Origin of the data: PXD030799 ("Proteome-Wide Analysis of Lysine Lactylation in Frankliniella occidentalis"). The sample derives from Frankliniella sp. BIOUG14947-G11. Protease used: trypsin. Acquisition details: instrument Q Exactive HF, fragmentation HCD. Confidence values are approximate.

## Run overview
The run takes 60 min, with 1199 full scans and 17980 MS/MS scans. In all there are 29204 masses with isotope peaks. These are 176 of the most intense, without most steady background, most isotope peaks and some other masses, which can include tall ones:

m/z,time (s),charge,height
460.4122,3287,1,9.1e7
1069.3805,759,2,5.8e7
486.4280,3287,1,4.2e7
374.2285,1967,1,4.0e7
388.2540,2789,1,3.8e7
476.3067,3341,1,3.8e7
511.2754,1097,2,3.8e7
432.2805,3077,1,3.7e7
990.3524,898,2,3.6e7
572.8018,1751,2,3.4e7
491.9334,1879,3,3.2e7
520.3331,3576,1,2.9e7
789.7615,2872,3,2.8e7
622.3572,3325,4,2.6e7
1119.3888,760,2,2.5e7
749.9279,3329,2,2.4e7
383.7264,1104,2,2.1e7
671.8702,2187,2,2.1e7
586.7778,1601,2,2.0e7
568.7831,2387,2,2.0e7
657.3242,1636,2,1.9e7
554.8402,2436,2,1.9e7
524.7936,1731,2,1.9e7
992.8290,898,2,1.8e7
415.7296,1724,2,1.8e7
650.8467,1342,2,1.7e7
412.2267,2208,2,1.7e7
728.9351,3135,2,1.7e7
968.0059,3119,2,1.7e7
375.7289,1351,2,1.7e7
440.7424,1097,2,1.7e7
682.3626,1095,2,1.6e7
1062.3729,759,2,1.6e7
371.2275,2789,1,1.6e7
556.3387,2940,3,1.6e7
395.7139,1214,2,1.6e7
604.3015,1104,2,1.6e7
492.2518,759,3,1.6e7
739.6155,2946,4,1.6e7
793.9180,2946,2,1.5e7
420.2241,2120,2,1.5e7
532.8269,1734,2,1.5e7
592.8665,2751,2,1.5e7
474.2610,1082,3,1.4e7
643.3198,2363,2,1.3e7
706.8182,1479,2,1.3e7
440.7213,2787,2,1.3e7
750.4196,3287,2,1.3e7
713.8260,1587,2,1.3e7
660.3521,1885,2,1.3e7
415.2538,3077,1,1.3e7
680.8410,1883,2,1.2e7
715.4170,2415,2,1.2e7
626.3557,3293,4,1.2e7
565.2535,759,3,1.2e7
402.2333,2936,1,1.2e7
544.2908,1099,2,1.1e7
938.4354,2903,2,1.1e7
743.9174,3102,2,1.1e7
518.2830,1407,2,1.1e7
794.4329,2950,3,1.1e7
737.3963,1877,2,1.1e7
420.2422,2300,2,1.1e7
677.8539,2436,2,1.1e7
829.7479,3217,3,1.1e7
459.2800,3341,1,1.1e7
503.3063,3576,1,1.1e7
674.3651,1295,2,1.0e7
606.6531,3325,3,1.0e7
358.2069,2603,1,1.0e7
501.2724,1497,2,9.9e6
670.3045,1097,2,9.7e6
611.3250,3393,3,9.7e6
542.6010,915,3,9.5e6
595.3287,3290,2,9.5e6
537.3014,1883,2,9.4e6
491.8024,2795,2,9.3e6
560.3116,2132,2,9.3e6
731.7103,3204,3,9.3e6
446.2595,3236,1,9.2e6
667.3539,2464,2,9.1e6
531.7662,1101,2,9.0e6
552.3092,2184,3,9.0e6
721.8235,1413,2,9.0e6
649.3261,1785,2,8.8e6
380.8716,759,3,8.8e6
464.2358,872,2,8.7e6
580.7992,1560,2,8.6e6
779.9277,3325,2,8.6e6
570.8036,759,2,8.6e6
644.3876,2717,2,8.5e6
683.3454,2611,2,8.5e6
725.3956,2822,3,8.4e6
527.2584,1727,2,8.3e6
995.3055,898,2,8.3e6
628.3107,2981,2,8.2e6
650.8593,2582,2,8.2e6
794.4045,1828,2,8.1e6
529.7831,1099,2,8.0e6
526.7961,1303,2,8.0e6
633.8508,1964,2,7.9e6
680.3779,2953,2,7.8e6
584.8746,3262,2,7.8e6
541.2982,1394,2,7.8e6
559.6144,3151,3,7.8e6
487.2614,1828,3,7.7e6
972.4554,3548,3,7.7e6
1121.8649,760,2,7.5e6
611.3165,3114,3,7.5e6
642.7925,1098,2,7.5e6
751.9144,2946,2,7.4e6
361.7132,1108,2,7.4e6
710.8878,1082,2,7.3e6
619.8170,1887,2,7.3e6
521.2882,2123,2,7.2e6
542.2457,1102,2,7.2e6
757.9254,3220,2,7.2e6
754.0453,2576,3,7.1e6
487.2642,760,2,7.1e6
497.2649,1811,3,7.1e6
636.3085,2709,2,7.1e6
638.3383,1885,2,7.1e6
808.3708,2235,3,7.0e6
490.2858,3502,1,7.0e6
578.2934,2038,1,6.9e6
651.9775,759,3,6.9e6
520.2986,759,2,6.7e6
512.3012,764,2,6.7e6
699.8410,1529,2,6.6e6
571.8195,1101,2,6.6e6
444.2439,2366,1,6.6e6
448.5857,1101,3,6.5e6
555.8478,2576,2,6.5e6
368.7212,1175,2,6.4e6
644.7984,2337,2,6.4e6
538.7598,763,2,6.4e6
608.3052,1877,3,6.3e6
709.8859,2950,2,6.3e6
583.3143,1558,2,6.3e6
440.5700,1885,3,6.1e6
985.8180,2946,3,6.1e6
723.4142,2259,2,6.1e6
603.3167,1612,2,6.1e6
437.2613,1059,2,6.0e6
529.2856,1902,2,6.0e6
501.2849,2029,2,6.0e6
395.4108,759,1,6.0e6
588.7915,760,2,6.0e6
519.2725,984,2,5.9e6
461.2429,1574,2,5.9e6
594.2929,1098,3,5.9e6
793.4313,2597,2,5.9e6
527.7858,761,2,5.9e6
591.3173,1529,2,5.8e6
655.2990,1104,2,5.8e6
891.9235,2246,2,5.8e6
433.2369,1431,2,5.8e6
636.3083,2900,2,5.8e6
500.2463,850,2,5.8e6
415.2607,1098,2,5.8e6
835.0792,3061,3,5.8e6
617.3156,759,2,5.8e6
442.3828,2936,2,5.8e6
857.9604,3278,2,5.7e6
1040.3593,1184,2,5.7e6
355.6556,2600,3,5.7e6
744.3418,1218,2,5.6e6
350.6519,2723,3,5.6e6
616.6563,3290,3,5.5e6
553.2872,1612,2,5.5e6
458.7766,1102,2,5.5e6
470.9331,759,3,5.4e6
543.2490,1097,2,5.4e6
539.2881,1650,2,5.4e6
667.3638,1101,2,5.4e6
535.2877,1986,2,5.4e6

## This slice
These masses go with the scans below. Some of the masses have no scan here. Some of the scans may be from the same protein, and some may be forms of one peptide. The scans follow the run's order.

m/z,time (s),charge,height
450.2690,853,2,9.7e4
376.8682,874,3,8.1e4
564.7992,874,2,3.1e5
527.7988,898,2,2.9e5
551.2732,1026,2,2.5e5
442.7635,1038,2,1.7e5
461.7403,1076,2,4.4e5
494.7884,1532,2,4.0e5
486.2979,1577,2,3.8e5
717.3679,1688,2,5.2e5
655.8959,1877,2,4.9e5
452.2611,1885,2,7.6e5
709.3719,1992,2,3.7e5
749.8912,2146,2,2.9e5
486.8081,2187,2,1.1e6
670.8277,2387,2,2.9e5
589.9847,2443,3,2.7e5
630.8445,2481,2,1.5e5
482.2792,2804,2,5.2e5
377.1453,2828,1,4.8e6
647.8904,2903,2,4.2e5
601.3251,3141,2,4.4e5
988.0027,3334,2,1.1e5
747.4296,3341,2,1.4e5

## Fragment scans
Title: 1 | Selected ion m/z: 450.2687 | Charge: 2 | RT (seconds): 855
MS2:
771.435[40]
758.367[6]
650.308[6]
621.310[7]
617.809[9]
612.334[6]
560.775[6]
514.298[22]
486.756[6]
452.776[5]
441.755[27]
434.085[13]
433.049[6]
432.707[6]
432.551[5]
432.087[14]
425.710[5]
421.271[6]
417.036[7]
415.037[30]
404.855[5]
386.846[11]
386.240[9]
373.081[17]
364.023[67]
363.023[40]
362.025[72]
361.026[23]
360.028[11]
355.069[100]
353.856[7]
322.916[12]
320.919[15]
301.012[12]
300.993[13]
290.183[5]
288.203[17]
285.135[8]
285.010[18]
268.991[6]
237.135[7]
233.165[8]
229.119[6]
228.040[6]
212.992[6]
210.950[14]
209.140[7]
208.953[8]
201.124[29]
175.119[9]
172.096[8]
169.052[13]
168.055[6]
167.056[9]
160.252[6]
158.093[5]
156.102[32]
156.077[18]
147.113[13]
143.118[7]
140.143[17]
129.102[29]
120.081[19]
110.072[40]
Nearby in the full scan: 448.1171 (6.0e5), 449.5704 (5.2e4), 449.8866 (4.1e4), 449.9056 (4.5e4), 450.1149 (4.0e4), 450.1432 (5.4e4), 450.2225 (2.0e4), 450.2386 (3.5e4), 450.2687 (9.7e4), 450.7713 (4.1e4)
Marked peaks:
y1 +R: 175.119
y2 +L: 288.203
y4 +PE: 514.298
y6 +GK[+72.0211]: 771.435
b3 +KGK[+72.0211]: 386.240
b5 +PE: 612.334
y1-NH3: 158.093
precursor-NH3(2+): 441.755
Rank 1: KGK[+72.0211]PELR
Reliability: possible, 40%
Other possibilities: anything else (possible, 60%)
From: Large ribosomal subunit protein uL14 (LOC113208753, A0A6J1ST61, Frankliniella occidentalis), if the peptide is right

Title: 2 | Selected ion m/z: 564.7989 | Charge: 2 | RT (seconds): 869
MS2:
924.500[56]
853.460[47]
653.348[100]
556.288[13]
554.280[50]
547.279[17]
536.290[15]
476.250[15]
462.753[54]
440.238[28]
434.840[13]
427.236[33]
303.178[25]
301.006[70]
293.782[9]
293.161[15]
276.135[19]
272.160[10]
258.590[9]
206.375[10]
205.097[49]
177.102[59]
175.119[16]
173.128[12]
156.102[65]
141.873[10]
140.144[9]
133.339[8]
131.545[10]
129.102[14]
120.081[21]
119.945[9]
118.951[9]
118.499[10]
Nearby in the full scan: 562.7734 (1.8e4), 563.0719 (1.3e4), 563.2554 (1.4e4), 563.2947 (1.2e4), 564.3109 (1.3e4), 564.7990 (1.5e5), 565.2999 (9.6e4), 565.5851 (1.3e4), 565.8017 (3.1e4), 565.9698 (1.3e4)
Marked peaks:
y1 +R: 175.119
y2 +Q: 303.178
y3 +H: 440.238
y4 +N: 554.280
y5 +V: 653.348
y6 +K[+72.0211]: 853.460
y6(2+): 427.236
y7 +A: 924.500
y7(2+): 462.753
y8(2+) +F: 536.290
b2 +GF: 205.097
b3 +A: 276.135
b4 +K[+72.0211]: 476.250
a2: 177.102
precursor-NH3(2+): 556.288
internal-AK[+72.0211]: 272.160
immonium F: 120.081
Rank 1: GFAK[+72.0211]VNHQR
Reliability: probable, 90%
From: Large ribosomal subunit protein uL30 (LOC113208953, A0A6J1SL56, Frankliniella occidentalis)

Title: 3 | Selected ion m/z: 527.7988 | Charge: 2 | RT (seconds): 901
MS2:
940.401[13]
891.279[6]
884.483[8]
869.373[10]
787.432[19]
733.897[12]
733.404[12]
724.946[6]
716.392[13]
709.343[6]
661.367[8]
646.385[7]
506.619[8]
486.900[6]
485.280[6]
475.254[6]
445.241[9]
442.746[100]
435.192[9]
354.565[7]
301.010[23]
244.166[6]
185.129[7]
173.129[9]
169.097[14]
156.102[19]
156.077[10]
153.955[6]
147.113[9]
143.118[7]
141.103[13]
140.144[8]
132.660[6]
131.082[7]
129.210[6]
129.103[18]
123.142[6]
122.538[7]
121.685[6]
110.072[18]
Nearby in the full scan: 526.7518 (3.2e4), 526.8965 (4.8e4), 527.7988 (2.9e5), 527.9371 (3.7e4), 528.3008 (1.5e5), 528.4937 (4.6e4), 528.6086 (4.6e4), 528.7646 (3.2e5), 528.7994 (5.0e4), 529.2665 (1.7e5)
Marked peaks:
y1 +K: 147.113
y4 +SPN: 445.241
y6 +AK[+72.0211]: 716.392
y7 +A: 787.432
y8 +P: 884.483
y8(2+): 442.746
y1-H2O: 129.103
a2: 143.118
Rank 1: VAPAAK[+72.0211]SPNK
Reliability: probable, 90%
From: Large ribosomal subunit protein uL30 (LOC113208953, A0A6J1SL56, Frankliniella occidentalis)

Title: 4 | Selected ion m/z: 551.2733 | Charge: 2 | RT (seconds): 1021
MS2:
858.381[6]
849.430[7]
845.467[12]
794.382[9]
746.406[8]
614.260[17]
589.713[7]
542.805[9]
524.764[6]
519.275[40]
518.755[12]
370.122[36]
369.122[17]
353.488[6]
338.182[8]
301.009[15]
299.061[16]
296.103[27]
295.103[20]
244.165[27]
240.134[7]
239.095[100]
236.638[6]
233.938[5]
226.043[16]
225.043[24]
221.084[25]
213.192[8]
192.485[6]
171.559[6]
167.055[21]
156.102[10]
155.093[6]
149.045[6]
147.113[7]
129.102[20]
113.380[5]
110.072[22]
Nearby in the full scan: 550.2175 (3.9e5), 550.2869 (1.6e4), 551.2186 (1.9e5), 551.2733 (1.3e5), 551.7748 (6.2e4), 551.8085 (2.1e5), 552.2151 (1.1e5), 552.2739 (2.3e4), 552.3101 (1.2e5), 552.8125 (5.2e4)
Marked peaks:
y1 +K: 147.113
y2 +P: 244.165
b2 +HK[+72.0211]: 338.182
b4 +EM[+15.9949]: 614.260
b6 +PF: 858.381
y1-H2O: 129.102
b6-CH4SO: 794.382
precursor-CH4SO(2+): 519.275
immonium H: 110.072
Rank 1: HK[+72.0211]EM[+15.9949]PFPK
Reliability: possible, 40%
Other possibilities: anything else (possible, 60%)
From: Beta-casein (CSN2, P02666, Bos taurus), a common contaminant, if the peptide is right

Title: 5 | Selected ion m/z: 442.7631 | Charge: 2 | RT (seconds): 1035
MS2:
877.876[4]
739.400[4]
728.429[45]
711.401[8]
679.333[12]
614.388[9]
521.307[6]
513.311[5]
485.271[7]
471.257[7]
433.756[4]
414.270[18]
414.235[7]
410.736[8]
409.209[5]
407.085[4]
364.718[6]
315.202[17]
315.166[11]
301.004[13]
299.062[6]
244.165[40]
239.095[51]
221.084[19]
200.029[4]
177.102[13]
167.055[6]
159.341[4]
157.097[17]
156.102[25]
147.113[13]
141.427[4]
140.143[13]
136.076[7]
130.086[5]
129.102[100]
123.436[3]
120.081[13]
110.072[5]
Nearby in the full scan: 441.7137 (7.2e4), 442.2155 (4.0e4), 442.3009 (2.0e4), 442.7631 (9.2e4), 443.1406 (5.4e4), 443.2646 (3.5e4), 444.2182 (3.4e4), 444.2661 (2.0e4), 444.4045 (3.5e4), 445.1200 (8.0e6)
Marked peaks:
y1 +K: 147.113
y2 +P: 244.165
y3 +A: 315.202
y4 +V: 414.270
y5 +K[+72.0211]: 614.388
y6 +N: 728.429
y6(2+): 364.718
b2 +GV: 157.097
b4 +NK[+72.0211]: 471.257
y1-NH3: 130.086
y6-NH3: 711.401
a2: 129.102
precursor-H2O(2+): 433.756
internal-NK[+72.0211]: 315.166
internal-VNK[+72.0211]: 414.235
internal-NK[+72.0211]VA: 485.271
Rank 1: GVNK[+72.0211]VAPK
Reliability: probable, 90%
From: Large ribosomal subunit protein uL30 (LOC113208953, A0A6J1SL56, Frankliniella occidentalis)

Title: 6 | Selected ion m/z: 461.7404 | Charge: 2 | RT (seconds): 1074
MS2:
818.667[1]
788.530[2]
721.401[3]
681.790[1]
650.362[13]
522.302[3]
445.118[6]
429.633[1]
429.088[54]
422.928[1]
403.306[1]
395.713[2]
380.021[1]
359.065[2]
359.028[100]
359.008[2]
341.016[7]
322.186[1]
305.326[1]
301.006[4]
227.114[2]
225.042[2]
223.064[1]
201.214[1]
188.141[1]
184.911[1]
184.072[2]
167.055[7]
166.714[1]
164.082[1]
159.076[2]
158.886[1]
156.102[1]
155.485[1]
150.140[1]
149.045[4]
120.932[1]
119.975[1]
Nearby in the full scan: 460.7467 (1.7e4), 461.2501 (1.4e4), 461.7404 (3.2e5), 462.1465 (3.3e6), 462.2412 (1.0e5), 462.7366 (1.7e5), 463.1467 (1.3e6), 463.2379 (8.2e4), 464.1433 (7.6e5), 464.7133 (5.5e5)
Marked peaks:
y2 +FR: 322.186
y3 +K[+72.0211]: 522.302
y5 +GA: 650.362
y6 +A: 721.401
y7-H2O(2+): 395.713
b3-H2O: 184.072
Rank 1: GGSAGAK[+72.0211]FR
Reliability: possible, 40%
Other possibilities: anything else (possible, 60%)
From: Large ribosomal subunit protein uL14 (LOC113208753, A0A6J1ST61, Frankliniella occidentalis), if the peptide is right

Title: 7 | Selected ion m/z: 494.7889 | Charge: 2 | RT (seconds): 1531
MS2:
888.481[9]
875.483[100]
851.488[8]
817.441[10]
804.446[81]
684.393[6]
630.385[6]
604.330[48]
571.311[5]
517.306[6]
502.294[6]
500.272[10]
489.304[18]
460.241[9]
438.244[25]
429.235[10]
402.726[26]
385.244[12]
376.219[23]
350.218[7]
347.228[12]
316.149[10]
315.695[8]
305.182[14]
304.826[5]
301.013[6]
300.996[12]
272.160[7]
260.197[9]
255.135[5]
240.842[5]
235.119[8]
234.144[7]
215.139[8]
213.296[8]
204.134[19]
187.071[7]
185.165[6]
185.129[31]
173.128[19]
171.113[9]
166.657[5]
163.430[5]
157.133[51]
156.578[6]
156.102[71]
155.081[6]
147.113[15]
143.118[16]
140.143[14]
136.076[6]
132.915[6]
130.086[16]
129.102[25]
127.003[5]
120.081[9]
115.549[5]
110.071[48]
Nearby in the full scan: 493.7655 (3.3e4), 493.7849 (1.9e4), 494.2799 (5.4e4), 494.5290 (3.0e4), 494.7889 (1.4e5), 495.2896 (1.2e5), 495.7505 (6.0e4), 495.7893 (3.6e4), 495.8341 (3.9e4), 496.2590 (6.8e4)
Marked peaks:
y1 +K: 147.113
y2 +G: 204.134
y3 +T: 305.182
y4 +A: 376.219
y5 +I: 489.304
y6 +D: 604.330
y7 +K[+72.0211]: 804.446
y7(2+): 402.726
y8 +A: 875.483
y8(2+): 438.244
b2 +IA: 185.129
b3 +K[+72.0211]: 385.244
b4 +D: 500.272
b6 +IA: 684.393
y1-H2O: 129.102
y1-NH3: 130.086
y8-H2O(2+): 429.235
a2: 157.133
internal-AK[+72.0211]: 272.160
internal-K[+72.0211]D: 316.149
Rank 1: IAK[+72.0211]DIATGK
Reliability: probable, 90%
From: Trifunctional enzyme subunit alpha, mitochondrial (LOC113206808, A0A6J1SCD5, Frankliniella occidentalis)

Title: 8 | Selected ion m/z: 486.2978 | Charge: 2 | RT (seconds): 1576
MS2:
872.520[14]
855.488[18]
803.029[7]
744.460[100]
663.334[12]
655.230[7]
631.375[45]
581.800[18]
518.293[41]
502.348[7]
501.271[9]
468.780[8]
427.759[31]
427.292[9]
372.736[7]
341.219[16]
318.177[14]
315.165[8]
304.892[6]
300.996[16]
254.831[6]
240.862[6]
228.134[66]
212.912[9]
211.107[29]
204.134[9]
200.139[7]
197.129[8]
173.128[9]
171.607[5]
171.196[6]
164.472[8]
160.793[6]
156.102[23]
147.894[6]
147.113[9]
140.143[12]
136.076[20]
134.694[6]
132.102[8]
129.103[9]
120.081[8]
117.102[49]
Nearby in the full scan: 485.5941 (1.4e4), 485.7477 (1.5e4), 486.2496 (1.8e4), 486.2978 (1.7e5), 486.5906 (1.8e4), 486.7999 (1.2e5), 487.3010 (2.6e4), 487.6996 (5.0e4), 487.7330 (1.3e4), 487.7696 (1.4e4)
Marked peaks:
y1 +K: 147.113
y2 +G: 204.134
y3 +N: 318.177
y4 +K[+72.0211]: 518.293
y5 +I: 631.375
y6 +L: 744.460
y6(2+): 372.736
y7 +Q: 872.520
b2 +VQ: 228.134
b3 +L: 341.219
y1-H2O: 129.103
y4-NH3: 501.271
y7-NH3: 855.488
b2-NH3: 211.107
a2: 200.139
internal-K[+72.0211]N: 315.165
internal-LIK[+72.0211]: 427.292
Rank 1: VQLIK[+72.0211]NGK
Reliability: probable, 90%
From: Small ribosomal subunit protein uS12 (LOC113206598, A0A6J1SBG6, Frankliniella occidentalis)

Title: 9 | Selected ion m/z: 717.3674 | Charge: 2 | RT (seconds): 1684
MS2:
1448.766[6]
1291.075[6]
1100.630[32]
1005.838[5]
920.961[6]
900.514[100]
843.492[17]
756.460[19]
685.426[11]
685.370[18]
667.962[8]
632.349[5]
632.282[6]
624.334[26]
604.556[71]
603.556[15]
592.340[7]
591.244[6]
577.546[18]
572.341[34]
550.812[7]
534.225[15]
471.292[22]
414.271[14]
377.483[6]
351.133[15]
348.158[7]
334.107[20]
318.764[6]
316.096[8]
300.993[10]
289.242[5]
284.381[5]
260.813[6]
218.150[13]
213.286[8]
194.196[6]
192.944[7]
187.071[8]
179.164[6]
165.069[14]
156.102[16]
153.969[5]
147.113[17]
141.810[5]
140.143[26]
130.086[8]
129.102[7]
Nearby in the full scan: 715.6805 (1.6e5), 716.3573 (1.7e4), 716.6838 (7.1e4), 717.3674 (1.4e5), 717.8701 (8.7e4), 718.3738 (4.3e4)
Marked peaks:
y1 +K: 147.113
y2 +A: 218.150
y4 +PV: 414.271
y5 +G: 471.292
y6 +T: 572.341
y7 +I: 685.426
y8 +A: 756.460
y9 +S: 843.492
y10 +G: 900.514
y11 +K[+72.0211]: 1100.630
y12(2+) +M[+15.9949]: 624.334
b2 +GE: 187.071
b3 +M[+15.9949]: 334.107
b4 +K[+72.0211]: 534.225
b5 +G: 591.244
y1-H2O: 129.102
y1-NH3: 130.086
y12-CH4SO(2+): 592.340
b3-H2O: 316.096
precursor-CH4SO(2+): 685.370
internal-M[+15.9949]K[+72.0211]: 348.158
Rank 1: GEM[+15.9949]K[+72.0211]GSAITGPVAK
Reliability: probable, 90%
From: Large ribosomal subunit protein uL14 (LOC113208753, A0A6J1ST61, Frankliniella occidentalis)

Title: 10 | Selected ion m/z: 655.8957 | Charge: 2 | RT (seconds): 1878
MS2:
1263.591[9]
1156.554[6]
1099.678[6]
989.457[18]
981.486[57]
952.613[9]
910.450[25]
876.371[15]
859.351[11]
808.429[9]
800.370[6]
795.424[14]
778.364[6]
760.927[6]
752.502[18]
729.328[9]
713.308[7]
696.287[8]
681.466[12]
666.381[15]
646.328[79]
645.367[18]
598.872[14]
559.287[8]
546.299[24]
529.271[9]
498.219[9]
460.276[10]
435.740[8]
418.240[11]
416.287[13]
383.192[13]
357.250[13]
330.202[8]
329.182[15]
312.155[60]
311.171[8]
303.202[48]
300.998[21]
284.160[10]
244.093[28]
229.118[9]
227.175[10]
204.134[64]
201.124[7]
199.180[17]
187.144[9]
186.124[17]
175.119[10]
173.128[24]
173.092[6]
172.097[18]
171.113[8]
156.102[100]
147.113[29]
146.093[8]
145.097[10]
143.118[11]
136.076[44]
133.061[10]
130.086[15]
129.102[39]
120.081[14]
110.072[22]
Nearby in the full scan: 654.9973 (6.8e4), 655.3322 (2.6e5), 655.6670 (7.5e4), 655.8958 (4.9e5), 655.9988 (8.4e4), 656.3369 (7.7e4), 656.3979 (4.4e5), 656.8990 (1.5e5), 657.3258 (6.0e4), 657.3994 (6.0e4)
Marked peaks:
y1 +K: 147.113
y3 +PI: 357.250
y6 +PVK: 681.466
y7 +A: 752.502
y8 +K[+72.0211]: 952.613
y9 +F: 1099.678
y10(2+) +P: 598.872
b4: 559.287
y1-H2O: 129.102
y1-NH3: 130.086
b7-H2O: 808.429
immonium F: 120.081
Rank 1: NPFK[+72.0211]APVKPIK
Reliability: possible, 40%
Other possibilities: anything else (possible, 60%)
From: Trifunctional enzyme subunit alpha, mitochondrial (LOC113206808, A0A6J1SCD5, Frankliniella occidentalis), if the peptide is right

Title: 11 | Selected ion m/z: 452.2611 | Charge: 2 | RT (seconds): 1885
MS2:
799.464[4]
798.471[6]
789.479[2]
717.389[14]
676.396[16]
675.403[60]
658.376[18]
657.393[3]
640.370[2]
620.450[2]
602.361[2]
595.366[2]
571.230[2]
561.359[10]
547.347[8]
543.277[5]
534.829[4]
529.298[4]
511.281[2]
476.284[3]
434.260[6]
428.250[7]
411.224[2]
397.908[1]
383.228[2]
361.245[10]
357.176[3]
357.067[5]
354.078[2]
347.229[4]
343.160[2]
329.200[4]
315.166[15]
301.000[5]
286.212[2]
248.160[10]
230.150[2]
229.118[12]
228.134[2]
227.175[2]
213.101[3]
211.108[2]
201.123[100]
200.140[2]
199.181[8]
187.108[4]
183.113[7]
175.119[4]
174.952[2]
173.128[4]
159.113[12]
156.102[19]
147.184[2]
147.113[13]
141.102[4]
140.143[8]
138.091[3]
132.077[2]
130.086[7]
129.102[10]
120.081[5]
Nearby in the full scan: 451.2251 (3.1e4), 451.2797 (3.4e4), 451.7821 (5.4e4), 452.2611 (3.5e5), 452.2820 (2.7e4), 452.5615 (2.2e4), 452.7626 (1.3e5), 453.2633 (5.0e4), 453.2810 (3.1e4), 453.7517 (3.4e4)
Marked peaks:
y1 +K: 147.113
y2 +T: 248.160
y3 +L: 361.245
y4 +K[+72.0211]: 561.359
y5 +N: 675.403
b2 +DL: 229.118
b3 +N: 343.160
b4 +K[+72.0211]: 543.277
y1-H2O: 129.102
y1-NH3: 130.086
y2-H2O: 230.150
y5-H2O: 657.393
y5-NH3: 658.376
y5-H2O(2+): 329.200
b2-H2O: 211.108
a2: 201.123
a3: 315.166
internal-LN-CO: 200.140
internal-LN: 228.134
internal-LNK[+72.0211]: 428.250
internal-NK[+72.0211]LT: 529.298
Rank 1: DLNK[+72.0211]LTK
Reliability: probable, 90%
From: Trifunctional enzyme subunit alpha, mitochondrial (LOC113206808, A0A6J1SCD5, Frankliniella occidentalis)

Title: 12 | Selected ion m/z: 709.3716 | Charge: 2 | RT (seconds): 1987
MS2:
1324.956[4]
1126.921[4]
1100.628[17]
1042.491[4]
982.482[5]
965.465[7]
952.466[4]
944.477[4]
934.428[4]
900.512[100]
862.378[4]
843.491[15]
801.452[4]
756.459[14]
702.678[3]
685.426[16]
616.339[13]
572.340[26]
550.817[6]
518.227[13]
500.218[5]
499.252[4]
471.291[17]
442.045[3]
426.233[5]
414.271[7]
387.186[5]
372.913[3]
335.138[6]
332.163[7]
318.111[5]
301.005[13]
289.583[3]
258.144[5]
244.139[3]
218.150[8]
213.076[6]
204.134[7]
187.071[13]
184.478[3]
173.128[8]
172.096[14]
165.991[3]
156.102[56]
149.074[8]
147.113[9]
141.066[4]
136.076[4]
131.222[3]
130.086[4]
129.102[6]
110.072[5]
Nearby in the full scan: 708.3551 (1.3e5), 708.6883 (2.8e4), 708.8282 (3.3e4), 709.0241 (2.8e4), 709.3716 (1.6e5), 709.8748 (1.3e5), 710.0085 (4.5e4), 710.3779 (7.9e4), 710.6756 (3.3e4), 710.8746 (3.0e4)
Compared with scan 9, the neutral mass is about 15.99 Da lighter. Shared peaks include that scan's y4, y5, y6, y7, y8, y9, y10 and y11. Moved by the same mass, divided by the ion's charge: that scan's b3 to 318.111, b4 to 518.227, y12(2+) to 616.339.
Marked peaks:
y1 +K: 147.113
y2 +A: 218.150
y4 +PV: 414.271
y5 +G: 471.291
y6 +T: 572.340
y7 +I: 685.426
y8 +A: 756.459
y9 +S: 843.491
y10 +G: 900.512
y11 +K[+72.0211]: 1100.628
y11(2+): 550.817
y12(2+) +M: 616.339
b2 +GE: 187.071
b3 +M: 318.111
b4 +K[+72.0211]: 518.227
y1-H2O: 129.102
y1-NH3: 130.086
b4-H2O: 500.218
internal-K[+72.0211]G: 258.144
internal-MK[+72.0211]: 332.163
Rank 1: GEMK[+72.0211]GSAITGPVAK
Reliability: probable, 90%
From: Large ribosomal subunit protein uL14 (LOC113208753, A0A6J1ST61, Frankliniella occidentalis)

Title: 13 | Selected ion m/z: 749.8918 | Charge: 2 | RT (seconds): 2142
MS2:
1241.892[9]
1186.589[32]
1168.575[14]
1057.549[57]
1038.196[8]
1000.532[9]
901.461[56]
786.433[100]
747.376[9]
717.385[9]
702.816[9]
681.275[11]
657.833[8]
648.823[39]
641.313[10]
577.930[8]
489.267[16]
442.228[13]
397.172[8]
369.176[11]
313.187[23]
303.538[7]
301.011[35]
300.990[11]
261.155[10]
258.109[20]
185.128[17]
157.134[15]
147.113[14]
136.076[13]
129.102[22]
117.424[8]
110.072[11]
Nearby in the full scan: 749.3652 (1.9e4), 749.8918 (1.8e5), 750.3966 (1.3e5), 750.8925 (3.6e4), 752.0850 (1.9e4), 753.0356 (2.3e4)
Marked peaks:
y1 +K: 147.113
y2 +N: 261.155
y4 +DL: 489.267
y6 +PK[+72.0211]: 786.433
y7 +D: 901.461
y8 +V: 1000.532
y9 +G: 1057.549
y10 +E: 1186.589
y11(2+) +Q: 657.833
b2 +LA: 185.128
b3 +Q: 313.187
b4 +E: 442.228
y1-H2O: 129.102
y10-H2O: 1168.575
y11-H2O(2+): 648.823
a2: 157.134
internal-QE: 258.109
internal-GVDP: 369.176
Rank 1: LAQEGVDPK[+72.0211]DLNK
Reliability: probable, 90%
From: Trifunctional enzyme subunit alpha, mitochondrial (LOC113206808, A0A6J1SCD5, Frankliniella occidentalis)

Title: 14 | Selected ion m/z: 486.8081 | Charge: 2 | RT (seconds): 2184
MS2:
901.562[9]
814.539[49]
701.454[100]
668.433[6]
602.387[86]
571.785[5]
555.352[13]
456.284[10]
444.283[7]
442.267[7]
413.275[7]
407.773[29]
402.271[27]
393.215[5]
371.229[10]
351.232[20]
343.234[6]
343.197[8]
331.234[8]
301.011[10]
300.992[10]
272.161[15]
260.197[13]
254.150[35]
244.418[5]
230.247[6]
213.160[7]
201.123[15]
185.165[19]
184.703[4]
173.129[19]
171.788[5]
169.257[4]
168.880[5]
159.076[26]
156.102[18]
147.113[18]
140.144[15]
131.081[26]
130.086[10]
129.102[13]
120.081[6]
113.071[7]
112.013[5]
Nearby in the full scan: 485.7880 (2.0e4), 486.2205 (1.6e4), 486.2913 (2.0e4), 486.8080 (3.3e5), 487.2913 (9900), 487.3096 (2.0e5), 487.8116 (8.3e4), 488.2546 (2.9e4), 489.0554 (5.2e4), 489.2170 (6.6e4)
Marked peaks:
y1 +K: 147.113
y2 +L: 260.197
y3 +A: 331.234
y4 +A: 402.271
y5 +K[+72.0211]: 602.387
y6 +V: 701.454
y6(2+): 351.232
y7 +L: 814.539
y7(2+): 407.773
b2 +AS: 159.076
b3 +L: 272.161
b4 +V: 371.229
y1-H2O: 129.102
y1-NH3: 130.086
b3-H2O: 254.150
a2: 131.081
a4: 343.234
internal-SL-CO: 173.129
internal-LV-CO: 185.165
internal-SL: 201.123
internal-LV: 213.160
internal-K[+72.0211]AA: 343.197
internal-LVK[+72.0211]: 413.275
internal-VK[+72.0211]AA: 442.267
internal-K[+72.0211]AAL: 456.284
Rank 1: ASLVK[+72.0211]AALK
Reliability: probable, 90%
From: Large ribosomal subunit protein uL30 (LOC113208953, A0A6J1SL56, Frankliniella occidentalis)

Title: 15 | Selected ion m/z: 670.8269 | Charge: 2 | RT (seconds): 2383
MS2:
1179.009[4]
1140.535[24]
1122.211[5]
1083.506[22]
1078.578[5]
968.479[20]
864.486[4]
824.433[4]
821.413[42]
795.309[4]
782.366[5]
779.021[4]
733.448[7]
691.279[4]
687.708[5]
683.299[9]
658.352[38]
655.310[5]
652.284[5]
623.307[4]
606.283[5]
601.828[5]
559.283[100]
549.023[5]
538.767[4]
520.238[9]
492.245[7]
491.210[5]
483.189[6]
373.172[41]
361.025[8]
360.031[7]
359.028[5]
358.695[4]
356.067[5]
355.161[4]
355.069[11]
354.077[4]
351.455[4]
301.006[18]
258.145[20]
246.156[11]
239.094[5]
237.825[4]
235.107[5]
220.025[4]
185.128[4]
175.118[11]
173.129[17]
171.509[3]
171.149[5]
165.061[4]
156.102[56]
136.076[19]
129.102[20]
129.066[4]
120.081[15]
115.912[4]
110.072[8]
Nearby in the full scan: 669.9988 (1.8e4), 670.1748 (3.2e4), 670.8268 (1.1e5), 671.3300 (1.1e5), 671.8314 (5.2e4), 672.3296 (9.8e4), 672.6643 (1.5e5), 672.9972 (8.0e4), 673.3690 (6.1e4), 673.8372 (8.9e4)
Marked peaks:
y1 +R: 175.118
y2 +A: 246.156
y5 +PSE: 559.283
y6 +V: 658.352
y7 +Y: 821.413
y8 +F: 968.479
y9 +D: 1083.506
y10 +G: 1140.535
b2 +K[+72.0211]G: 258.145
b3 +D: 373.172
b4 +F: 520.238
b5 +Y: 683.299
b6 +V: 782.366
b3-H2O: 355.161
a1: 173.129
a4: 492.245
a5: 655.310
internal-GDFY: 483.189
immonium F: 120.081
immonium Y: 136.076
Rank 1: K[+72.0211]GDFYVPSEAR
Reliability: probable, 90%
From: Large ribosomal subunit protein uL30 (LOC113208953, A0A6J1SL56, Frankliniella occidentalis)

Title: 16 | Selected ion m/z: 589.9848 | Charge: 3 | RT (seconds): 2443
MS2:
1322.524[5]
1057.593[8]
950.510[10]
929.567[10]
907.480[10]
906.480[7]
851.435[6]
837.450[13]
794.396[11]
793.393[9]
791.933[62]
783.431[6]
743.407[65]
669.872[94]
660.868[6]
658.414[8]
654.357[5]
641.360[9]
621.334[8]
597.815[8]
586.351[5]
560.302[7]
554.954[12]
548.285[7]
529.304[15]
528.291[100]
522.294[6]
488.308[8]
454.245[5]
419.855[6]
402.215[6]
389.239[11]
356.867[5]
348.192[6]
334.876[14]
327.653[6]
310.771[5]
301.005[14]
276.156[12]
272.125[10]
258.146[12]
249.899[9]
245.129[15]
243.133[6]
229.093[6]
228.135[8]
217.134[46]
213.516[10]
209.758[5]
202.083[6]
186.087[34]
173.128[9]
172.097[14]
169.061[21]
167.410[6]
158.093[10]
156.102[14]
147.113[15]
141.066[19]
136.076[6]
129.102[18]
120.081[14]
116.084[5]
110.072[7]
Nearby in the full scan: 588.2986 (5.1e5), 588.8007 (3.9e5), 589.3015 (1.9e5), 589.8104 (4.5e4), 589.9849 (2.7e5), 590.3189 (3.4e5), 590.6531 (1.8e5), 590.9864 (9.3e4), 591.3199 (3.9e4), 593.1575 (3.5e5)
Marked peaks:
y1 +K: 147.113
y2 +E: 276.156
y3 +L: 389.239
y4 +V: 488.308
y6 +GI: 658.414
y8 +AK[+72.0211]: 929.567
y12(2+): 641.360
y13(2+) +G: 669.872
y14(2+) +F: 743.407
y15(2+) +P: 791.933
y15(3+): 528.291
b2 +AN: 186.087
y1-H2O: 129.102
y2-H2O: 258.146
y13-H2O(2+): 660.868
b2-NH3: 169.061
a2: 158.093
internal-PF-CO: 217.134
internal-LE: 243.133
internal-PF: 245.129
immonium H: 110.072
immonium F: 120.081
Rank 1: ANPFGGASHAK[+72.0211]GIVLEK
Reliability: probable, 90%
From: Small ribosomal subunit protein uS12 (LOC113206598, A0A6J1SBG6, Frankliniella occidentalis)

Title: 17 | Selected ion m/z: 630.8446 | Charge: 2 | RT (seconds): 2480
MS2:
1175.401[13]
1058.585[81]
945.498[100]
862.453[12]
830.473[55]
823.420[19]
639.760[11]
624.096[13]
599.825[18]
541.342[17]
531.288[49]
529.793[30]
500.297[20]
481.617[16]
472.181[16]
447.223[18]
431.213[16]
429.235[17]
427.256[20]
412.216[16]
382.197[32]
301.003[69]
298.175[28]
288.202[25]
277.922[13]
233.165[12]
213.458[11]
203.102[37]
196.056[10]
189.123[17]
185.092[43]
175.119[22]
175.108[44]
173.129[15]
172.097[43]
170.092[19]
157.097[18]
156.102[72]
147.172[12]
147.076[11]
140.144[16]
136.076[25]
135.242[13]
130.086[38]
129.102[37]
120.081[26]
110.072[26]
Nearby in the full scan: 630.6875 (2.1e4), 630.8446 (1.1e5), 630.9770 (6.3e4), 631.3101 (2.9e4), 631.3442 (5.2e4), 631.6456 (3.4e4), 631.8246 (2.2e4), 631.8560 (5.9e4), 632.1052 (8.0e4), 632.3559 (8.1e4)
Marked peaks:
y1 +R: 175.119
y2 +L: 288.202
y4 +NE: 531.288
y6 +K[+72.0211]V: 830.473
y7 +D: 945.498
y8 +L: 1058.585
y8(2+): 529.793
b2 +TT: 203.102
b4 +LD: 431.213
b2-H2O: 185.092
b3-H2O: 298.175
a2: 175.108
internal-LDK[+72.0211]: 429.235
Rank 1: TTLDK[+72.0211]VNELR
Reliability: probable, 90%
From: MICOS complex subunit MIC60 (LOC113202489, A0A6J1RVZ1, Frankliniella occidentalis)

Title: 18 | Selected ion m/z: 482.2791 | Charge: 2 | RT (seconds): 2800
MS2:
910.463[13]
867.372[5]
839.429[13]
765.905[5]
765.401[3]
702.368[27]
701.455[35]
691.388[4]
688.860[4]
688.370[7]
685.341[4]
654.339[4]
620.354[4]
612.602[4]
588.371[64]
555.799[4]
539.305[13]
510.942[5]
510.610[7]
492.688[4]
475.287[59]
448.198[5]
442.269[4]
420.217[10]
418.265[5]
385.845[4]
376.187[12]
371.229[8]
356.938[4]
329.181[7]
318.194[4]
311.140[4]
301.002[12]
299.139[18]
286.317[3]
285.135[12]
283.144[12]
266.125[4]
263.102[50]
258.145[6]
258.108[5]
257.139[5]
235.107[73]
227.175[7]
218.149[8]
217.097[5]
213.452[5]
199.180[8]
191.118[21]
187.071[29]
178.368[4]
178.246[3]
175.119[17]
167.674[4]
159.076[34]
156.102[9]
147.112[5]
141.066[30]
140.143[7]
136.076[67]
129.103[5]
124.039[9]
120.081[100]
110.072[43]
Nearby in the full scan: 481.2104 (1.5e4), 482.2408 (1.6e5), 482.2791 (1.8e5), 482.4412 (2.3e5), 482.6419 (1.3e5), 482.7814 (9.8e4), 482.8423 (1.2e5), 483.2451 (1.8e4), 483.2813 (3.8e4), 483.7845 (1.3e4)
Marked peaks:
y1 +K: 147.112
y2 +A: 218.149
y3 +K[+72.0211]: 418.265
y4 +G: 475.287
y5 +L: 588.371
y6 +I: 701.455
b2 +DF: 263.102
b3 +I: 376.187
y1-H2O: 129.103
a2: 235.107
internal-IL-CO: 199.180
internal-IL: 227.175
internal-GK[+72.0211]: 258.145
internal-GK[+72.0211]A: 329.181
internal-LGK[+72.0211]: 371.229
internal-LGK[+72.0211]A: 442.269
immonium F: 120.081
Rank 1: DFILGK[+72.0211]AK
Reliability: probable, 90%
From: Trifunctional enzyme subunit alpha, mitochondrial (LOC113206808, A0A6J1SCD5, Frankliniella occidentalis)

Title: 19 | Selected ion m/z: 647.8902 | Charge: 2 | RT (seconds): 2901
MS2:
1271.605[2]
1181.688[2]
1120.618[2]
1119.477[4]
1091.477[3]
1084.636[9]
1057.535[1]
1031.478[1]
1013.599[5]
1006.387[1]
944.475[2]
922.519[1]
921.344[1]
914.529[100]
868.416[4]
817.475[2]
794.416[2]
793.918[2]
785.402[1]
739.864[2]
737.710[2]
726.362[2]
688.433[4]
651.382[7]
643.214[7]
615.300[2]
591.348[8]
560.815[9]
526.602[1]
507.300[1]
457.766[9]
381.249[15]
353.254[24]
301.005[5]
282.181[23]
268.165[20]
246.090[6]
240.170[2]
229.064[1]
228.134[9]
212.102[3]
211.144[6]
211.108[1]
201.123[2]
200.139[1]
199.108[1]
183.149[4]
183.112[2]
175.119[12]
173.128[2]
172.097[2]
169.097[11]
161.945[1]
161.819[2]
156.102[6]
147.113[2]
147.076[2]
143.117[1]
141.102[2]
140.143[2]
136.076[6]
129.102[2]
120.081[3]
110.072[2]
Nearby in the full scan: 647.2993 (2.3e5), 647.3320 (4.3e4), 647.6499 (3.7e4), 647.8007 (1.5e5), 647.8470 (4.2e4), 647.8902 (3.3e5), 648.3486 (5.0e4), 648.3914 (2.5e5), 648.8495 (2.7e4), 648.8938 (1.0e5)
Marked peaks:
y1 +R: 175.119
y5: 688.433
y6 +E: 817.475
y7 +P: 914.529
y7(2+): 457.766
y8 +V: 1013.599
y8(2+): 507.300
y9 +A: 1084.636
y10 +P: 1181.688
y10(2+): 591.348
b2 +LP: 211.144
b3 +A: 282.181
b4 +V: 381.249
a2: 183.149
a4: 353.254
internal-PA-CO: 141.102
internal-PA: 169.097
internal-TV-CO: 173.128
internal-TV-H2O: 183.112
internal-TV: 201.123
internal-PAV: 268.165
Rank 1: LPAVPETVLK[+72.0211]R
Reliability: probable, 85%
Other possibilities: anything else (unlikely, 15%)
From: Large ribosomal subunit protein uL30 (LOC113208953, A0A6J1SL56, Frankliniella occidentalis)

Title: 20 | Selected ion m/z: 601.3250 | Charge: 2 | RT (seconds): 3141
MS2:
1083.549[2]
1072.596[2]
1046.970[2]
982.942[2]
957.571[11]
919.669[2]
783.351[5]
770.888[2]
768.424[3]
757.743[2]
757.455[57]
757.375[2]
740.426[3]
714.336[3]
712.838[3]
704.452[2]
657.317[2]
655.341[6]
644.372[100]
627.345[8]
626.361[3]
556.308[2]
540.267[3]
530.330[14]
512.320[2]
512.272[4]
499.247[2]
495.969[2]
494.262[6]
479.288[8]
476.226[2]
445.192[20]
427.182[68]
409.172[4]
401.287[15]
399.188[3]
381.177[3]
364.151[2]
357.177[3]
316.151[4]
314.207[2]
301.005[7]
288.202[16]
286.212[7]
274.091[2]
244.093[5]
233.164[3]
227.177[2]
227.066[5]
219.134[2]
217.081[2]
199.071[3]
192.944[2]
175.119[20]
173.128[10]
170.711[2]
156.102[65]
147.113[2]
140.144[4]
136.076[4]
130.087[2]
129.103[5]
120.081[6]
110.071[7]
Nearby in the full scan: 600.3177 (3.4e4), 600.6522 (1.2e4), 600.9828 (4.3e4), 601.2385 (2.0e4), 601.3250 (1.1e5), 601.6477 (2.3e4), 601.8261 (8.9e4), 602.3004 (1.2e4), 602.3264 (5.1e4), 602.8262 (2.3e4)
Marked peaks:
y1 +R: 175.119
y2 +L: 288.202
y3 +L: 401.287
y4 +E: 530.330
y5 +N: 644.372
y6 +I: 757.455
y7 +K[+72.0211]: 957.571
y7(2+): 479.288
y8 +D: 1072.596
b3 +EDK[+72.0211]: 445.192
y4-H2O: 512.320
y5-H2O: 626.361
y5-NH3: 627.345
y6-NH3: 740.426
b2-H2O: 227.066
b3-H2O: 427.182
b4-H2O: 540.267
b6-H2O: 783.351
a2: 217.081
internal-LL: 227.177
internal-NE: 244.093
internal-K[+72.0211]I-CO: 286.212
internal-K[+72.0211]I: 314.207
internal-DK[+72.0211]: 316.151
internal-INE: 357.177
Rank 1: EDK[+72.0211]INELLR
Reliability: probable, 90%
From: Large ribosomal subunit protein uL30 (LOC113208953, A0A6J1SL56, Frankliniella occidentalis)

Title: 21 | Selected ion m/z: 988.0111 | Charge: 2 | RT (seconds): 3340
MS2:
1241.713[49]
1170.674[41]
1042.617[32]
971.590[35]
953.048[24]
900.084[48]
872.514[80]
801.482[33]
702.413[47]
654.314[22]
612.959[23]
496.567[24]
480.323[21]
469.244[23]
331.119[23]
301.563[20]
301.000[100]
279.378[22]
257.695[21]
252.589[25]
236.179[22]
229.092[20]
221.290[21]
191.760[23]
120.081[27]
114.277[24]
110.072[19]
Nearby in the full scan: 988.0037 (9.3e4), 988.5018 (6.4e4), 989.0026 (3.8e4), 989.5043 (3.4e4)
Marked peaks:
y6: 702.413
y7 +V: 801.482
y8 +A: 872.514
y9 +V: 971.590
y10 +A: 1042.617
y11 +Q: 1170.674
y12 +A: 1241.713
Rank 1: DTSEETAAQAVAVGLK[+72.0211]QGK
Reliability: unlikely, 20%
Other possibilities: DTSEETAAQAVAVGLKQGK[+72.0211] (unlikely, 20%); anything else (possible, 60%)
From: Trifunctional enzyme subunit alpha, mitochondrial (LOC113206808, A0A6J1SCD5, Frankliniella occidentalis), if the peptide is right

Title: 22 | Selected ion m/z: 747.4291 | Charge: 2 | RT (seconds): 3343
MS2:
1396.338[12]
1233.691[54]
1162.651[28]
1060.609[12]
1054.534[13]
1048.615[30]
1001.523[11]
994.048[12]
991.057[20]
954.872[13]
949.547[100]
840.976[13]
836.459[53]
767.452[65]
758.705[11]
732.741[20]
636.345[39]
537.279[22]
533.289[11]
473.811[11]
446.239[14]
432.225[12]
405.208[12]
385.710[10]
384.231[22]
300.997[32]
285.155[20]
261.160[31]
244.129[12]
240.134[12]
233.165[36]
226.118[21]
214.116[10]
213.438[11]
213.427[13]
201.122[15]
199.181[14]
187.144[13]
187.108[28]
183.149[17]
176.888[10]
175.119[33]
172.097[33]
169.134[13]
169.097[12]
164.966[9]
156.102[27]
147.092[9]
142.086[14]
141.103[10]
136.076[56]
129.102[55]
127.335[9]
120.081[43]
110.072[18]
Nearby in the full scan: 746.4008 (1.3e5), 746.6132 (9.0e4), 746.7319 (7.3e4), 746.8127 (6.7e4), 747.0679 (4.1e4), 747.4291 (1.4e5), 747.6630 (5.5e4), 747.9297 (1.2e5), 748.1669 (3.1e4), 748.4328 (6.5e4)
Marked peaks:
y1 +R: 175.119
y4 +QYA: 537.279
y5 +V: 636.345
y6 +K[+72.0211]: 836.459
y7 +L: 949.547
y8 +V: 1048.615
y9 +N: 1162.651
y10 +A: 1233.691
b2 +IF: 261.160
b4 +AN: 446.239
a2: 233.165
internal-NV: 214.116
internal-ANV: 285.155
internal-FANV: 432.225
immonium F: 120.081
immonium Y: 136.076
Rank 1: IFANVLK[+72.0211]VQYAR
Reliability: probable, 90%
From: Trifunctional enzyme subunit alpha, mitochondrial (LOC113206808, A0A6J1SCD5, Frankliniella occidentalis)

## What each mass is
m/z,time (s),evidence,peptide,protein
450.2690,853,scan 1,KGK[+72.0211]PELR (only a guess),"Large ribosomal subunit protein uL14 (A0A6J1ST61), if the peptide is right"
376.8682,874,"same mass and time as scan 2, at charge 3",GFAK[+72.0211]VNHQR,Large ribosomal subunit protein uL30 (A0A6J1SL56)
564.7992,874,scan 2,GFAK[+72.0211]VNHQR,Large ribosomal subunit protein uL30 (A0A6J1SL56)
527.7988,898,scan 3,VAPAAK[+72.0211]SPNK,Large ribosomal subunit protein uL30 (A0A6J1SL56)
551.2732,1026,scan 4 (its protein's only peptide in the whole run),HK[+72.0211]EM[+15.9949]PFPK (only a guess),"CSN2 of Bos taurus, a contaminant, if the peptide is right (rests on one peptide)"
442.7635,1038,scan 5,GVNK[+72.0211]VAPK,Large ribosomal subunit protein uL30 (A0A6J1SL56)
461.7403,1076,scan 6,GGSAGAK[+72.0211]FR (only a guess),"Large ribosomal subunit protein uL14 (A0A6J1ST61), if the peptide is right"
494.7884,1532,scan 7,IAK[+72.0211]DIATGK,"Trifunctional enzyme subunit alpha, mitochondrial (A0A6J1SCD5)"
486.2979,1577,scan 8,VQLIK[+72.0211]NGK,Small ribosomal subunit protein uS12 (A0A6J1SBG6)
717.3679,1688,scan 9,GEM[+15.9949]K[+72.0211]GSAITGPVAK,Large ribosomal subunit protein uL14 (A0A6J1ST61)
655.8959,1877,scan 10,NPFK[+72.0211]APVKPIK (only a guess),"Trifunctional enzyme subunit alpha, mitochondrial (A0A6J1SCD5), if the peptide is right"
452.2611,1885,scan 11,DLNK[+72.0211]LTK,"Trifunctional enzyme subunit alpha, mitochondrial (A0A6J1SCD5)"
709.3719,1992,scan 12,GEMK[+72.0211]GSAITGPVAK,Large ribosomal subunit protein uL14 (A0A6J1ST61)
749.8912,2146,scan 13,LAQEGVDPK[+72.0211]DLNK,"Trifunctional enzyme subunit alpha, mitochondrial (A0A6J1SCD5)"
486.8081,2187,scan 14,ASLVK[+72.0211]AALK,Large ribosomal subunit protein uL30 (A0A6J1SL56)
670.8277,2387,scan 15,K[+72.0211]GDFYVPSEAR,Large ribosomal subunit protein uL30 (A0A6J1SL56)
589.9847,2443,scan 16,ANPFGGASHAK[+72.0211]GIVLEK,Small ribosomal subunit protein uS12 (A0A6J1SBG6)
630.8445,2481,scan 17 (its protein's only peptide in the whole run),TTLDK[+72.0211]VNELR,MICOS complex subunit MIC60 (A0A6J1RVZ1) (rests on one peptide)
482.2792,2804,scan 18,DFILGK[+72.0211]AK,"Trifunctional enzyme subunit alpha, mitochondrial (A0A6J1SCD5)"
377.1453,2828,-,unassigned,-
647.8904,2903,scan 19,LPAVPETVLK[+72.0211]R,Large ribosomal subunit protein uL30 (A0A6J1SL56)
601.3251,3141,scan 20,EDK[+72.0211]INELLR,Large ribosomal subunit protein uL30 (A0A6J1SL56)
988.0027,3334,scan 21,DTSEETAAQAVAVGLK[+72.0211]QGK (only a guess),"Trifunctional enzyme subunit alpha, mitochondrial (A0A6J1SCD5), if the peptide is right"
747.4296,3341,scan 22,IFANVLK[+72.0211]VQYAR,"Trifunctional enzyme subunit alpha, mitochondrial (A0A6J1SCD5)"

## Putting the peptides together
- Scans 2, 3, 5, 14, 15, 19 and 20: 7 peptides of Large ribosomal subunit protein uL30 (LOC113208953, A0A6J1SL56, Frankliniella occidentalis). These scans cover residues 11-20, 25-35, 44-52, 92-102, 111-118, 172-180 and 251-259 of its 262 residues.
- Scans 7, 11, 13, 18 and 22: 5 peptides of Trifunctional enzyme subunit alpha, mitochondrial (LOC113206808, A0A6J1SCD5, Frankliniella occidentalis). These scans cover residues 239-247, 260-279 and 553-568 of its 760 residues. Scans 10 and 21 may belong here too.
- Scans 8 and 16: 2 peptides of Small ribosomal subunit protein uS12 (LOC113206598, A0A6J1SBG6, Frankliniella occidentalis). These scans cover residues 38-54 and 72-79 of its 143 residues.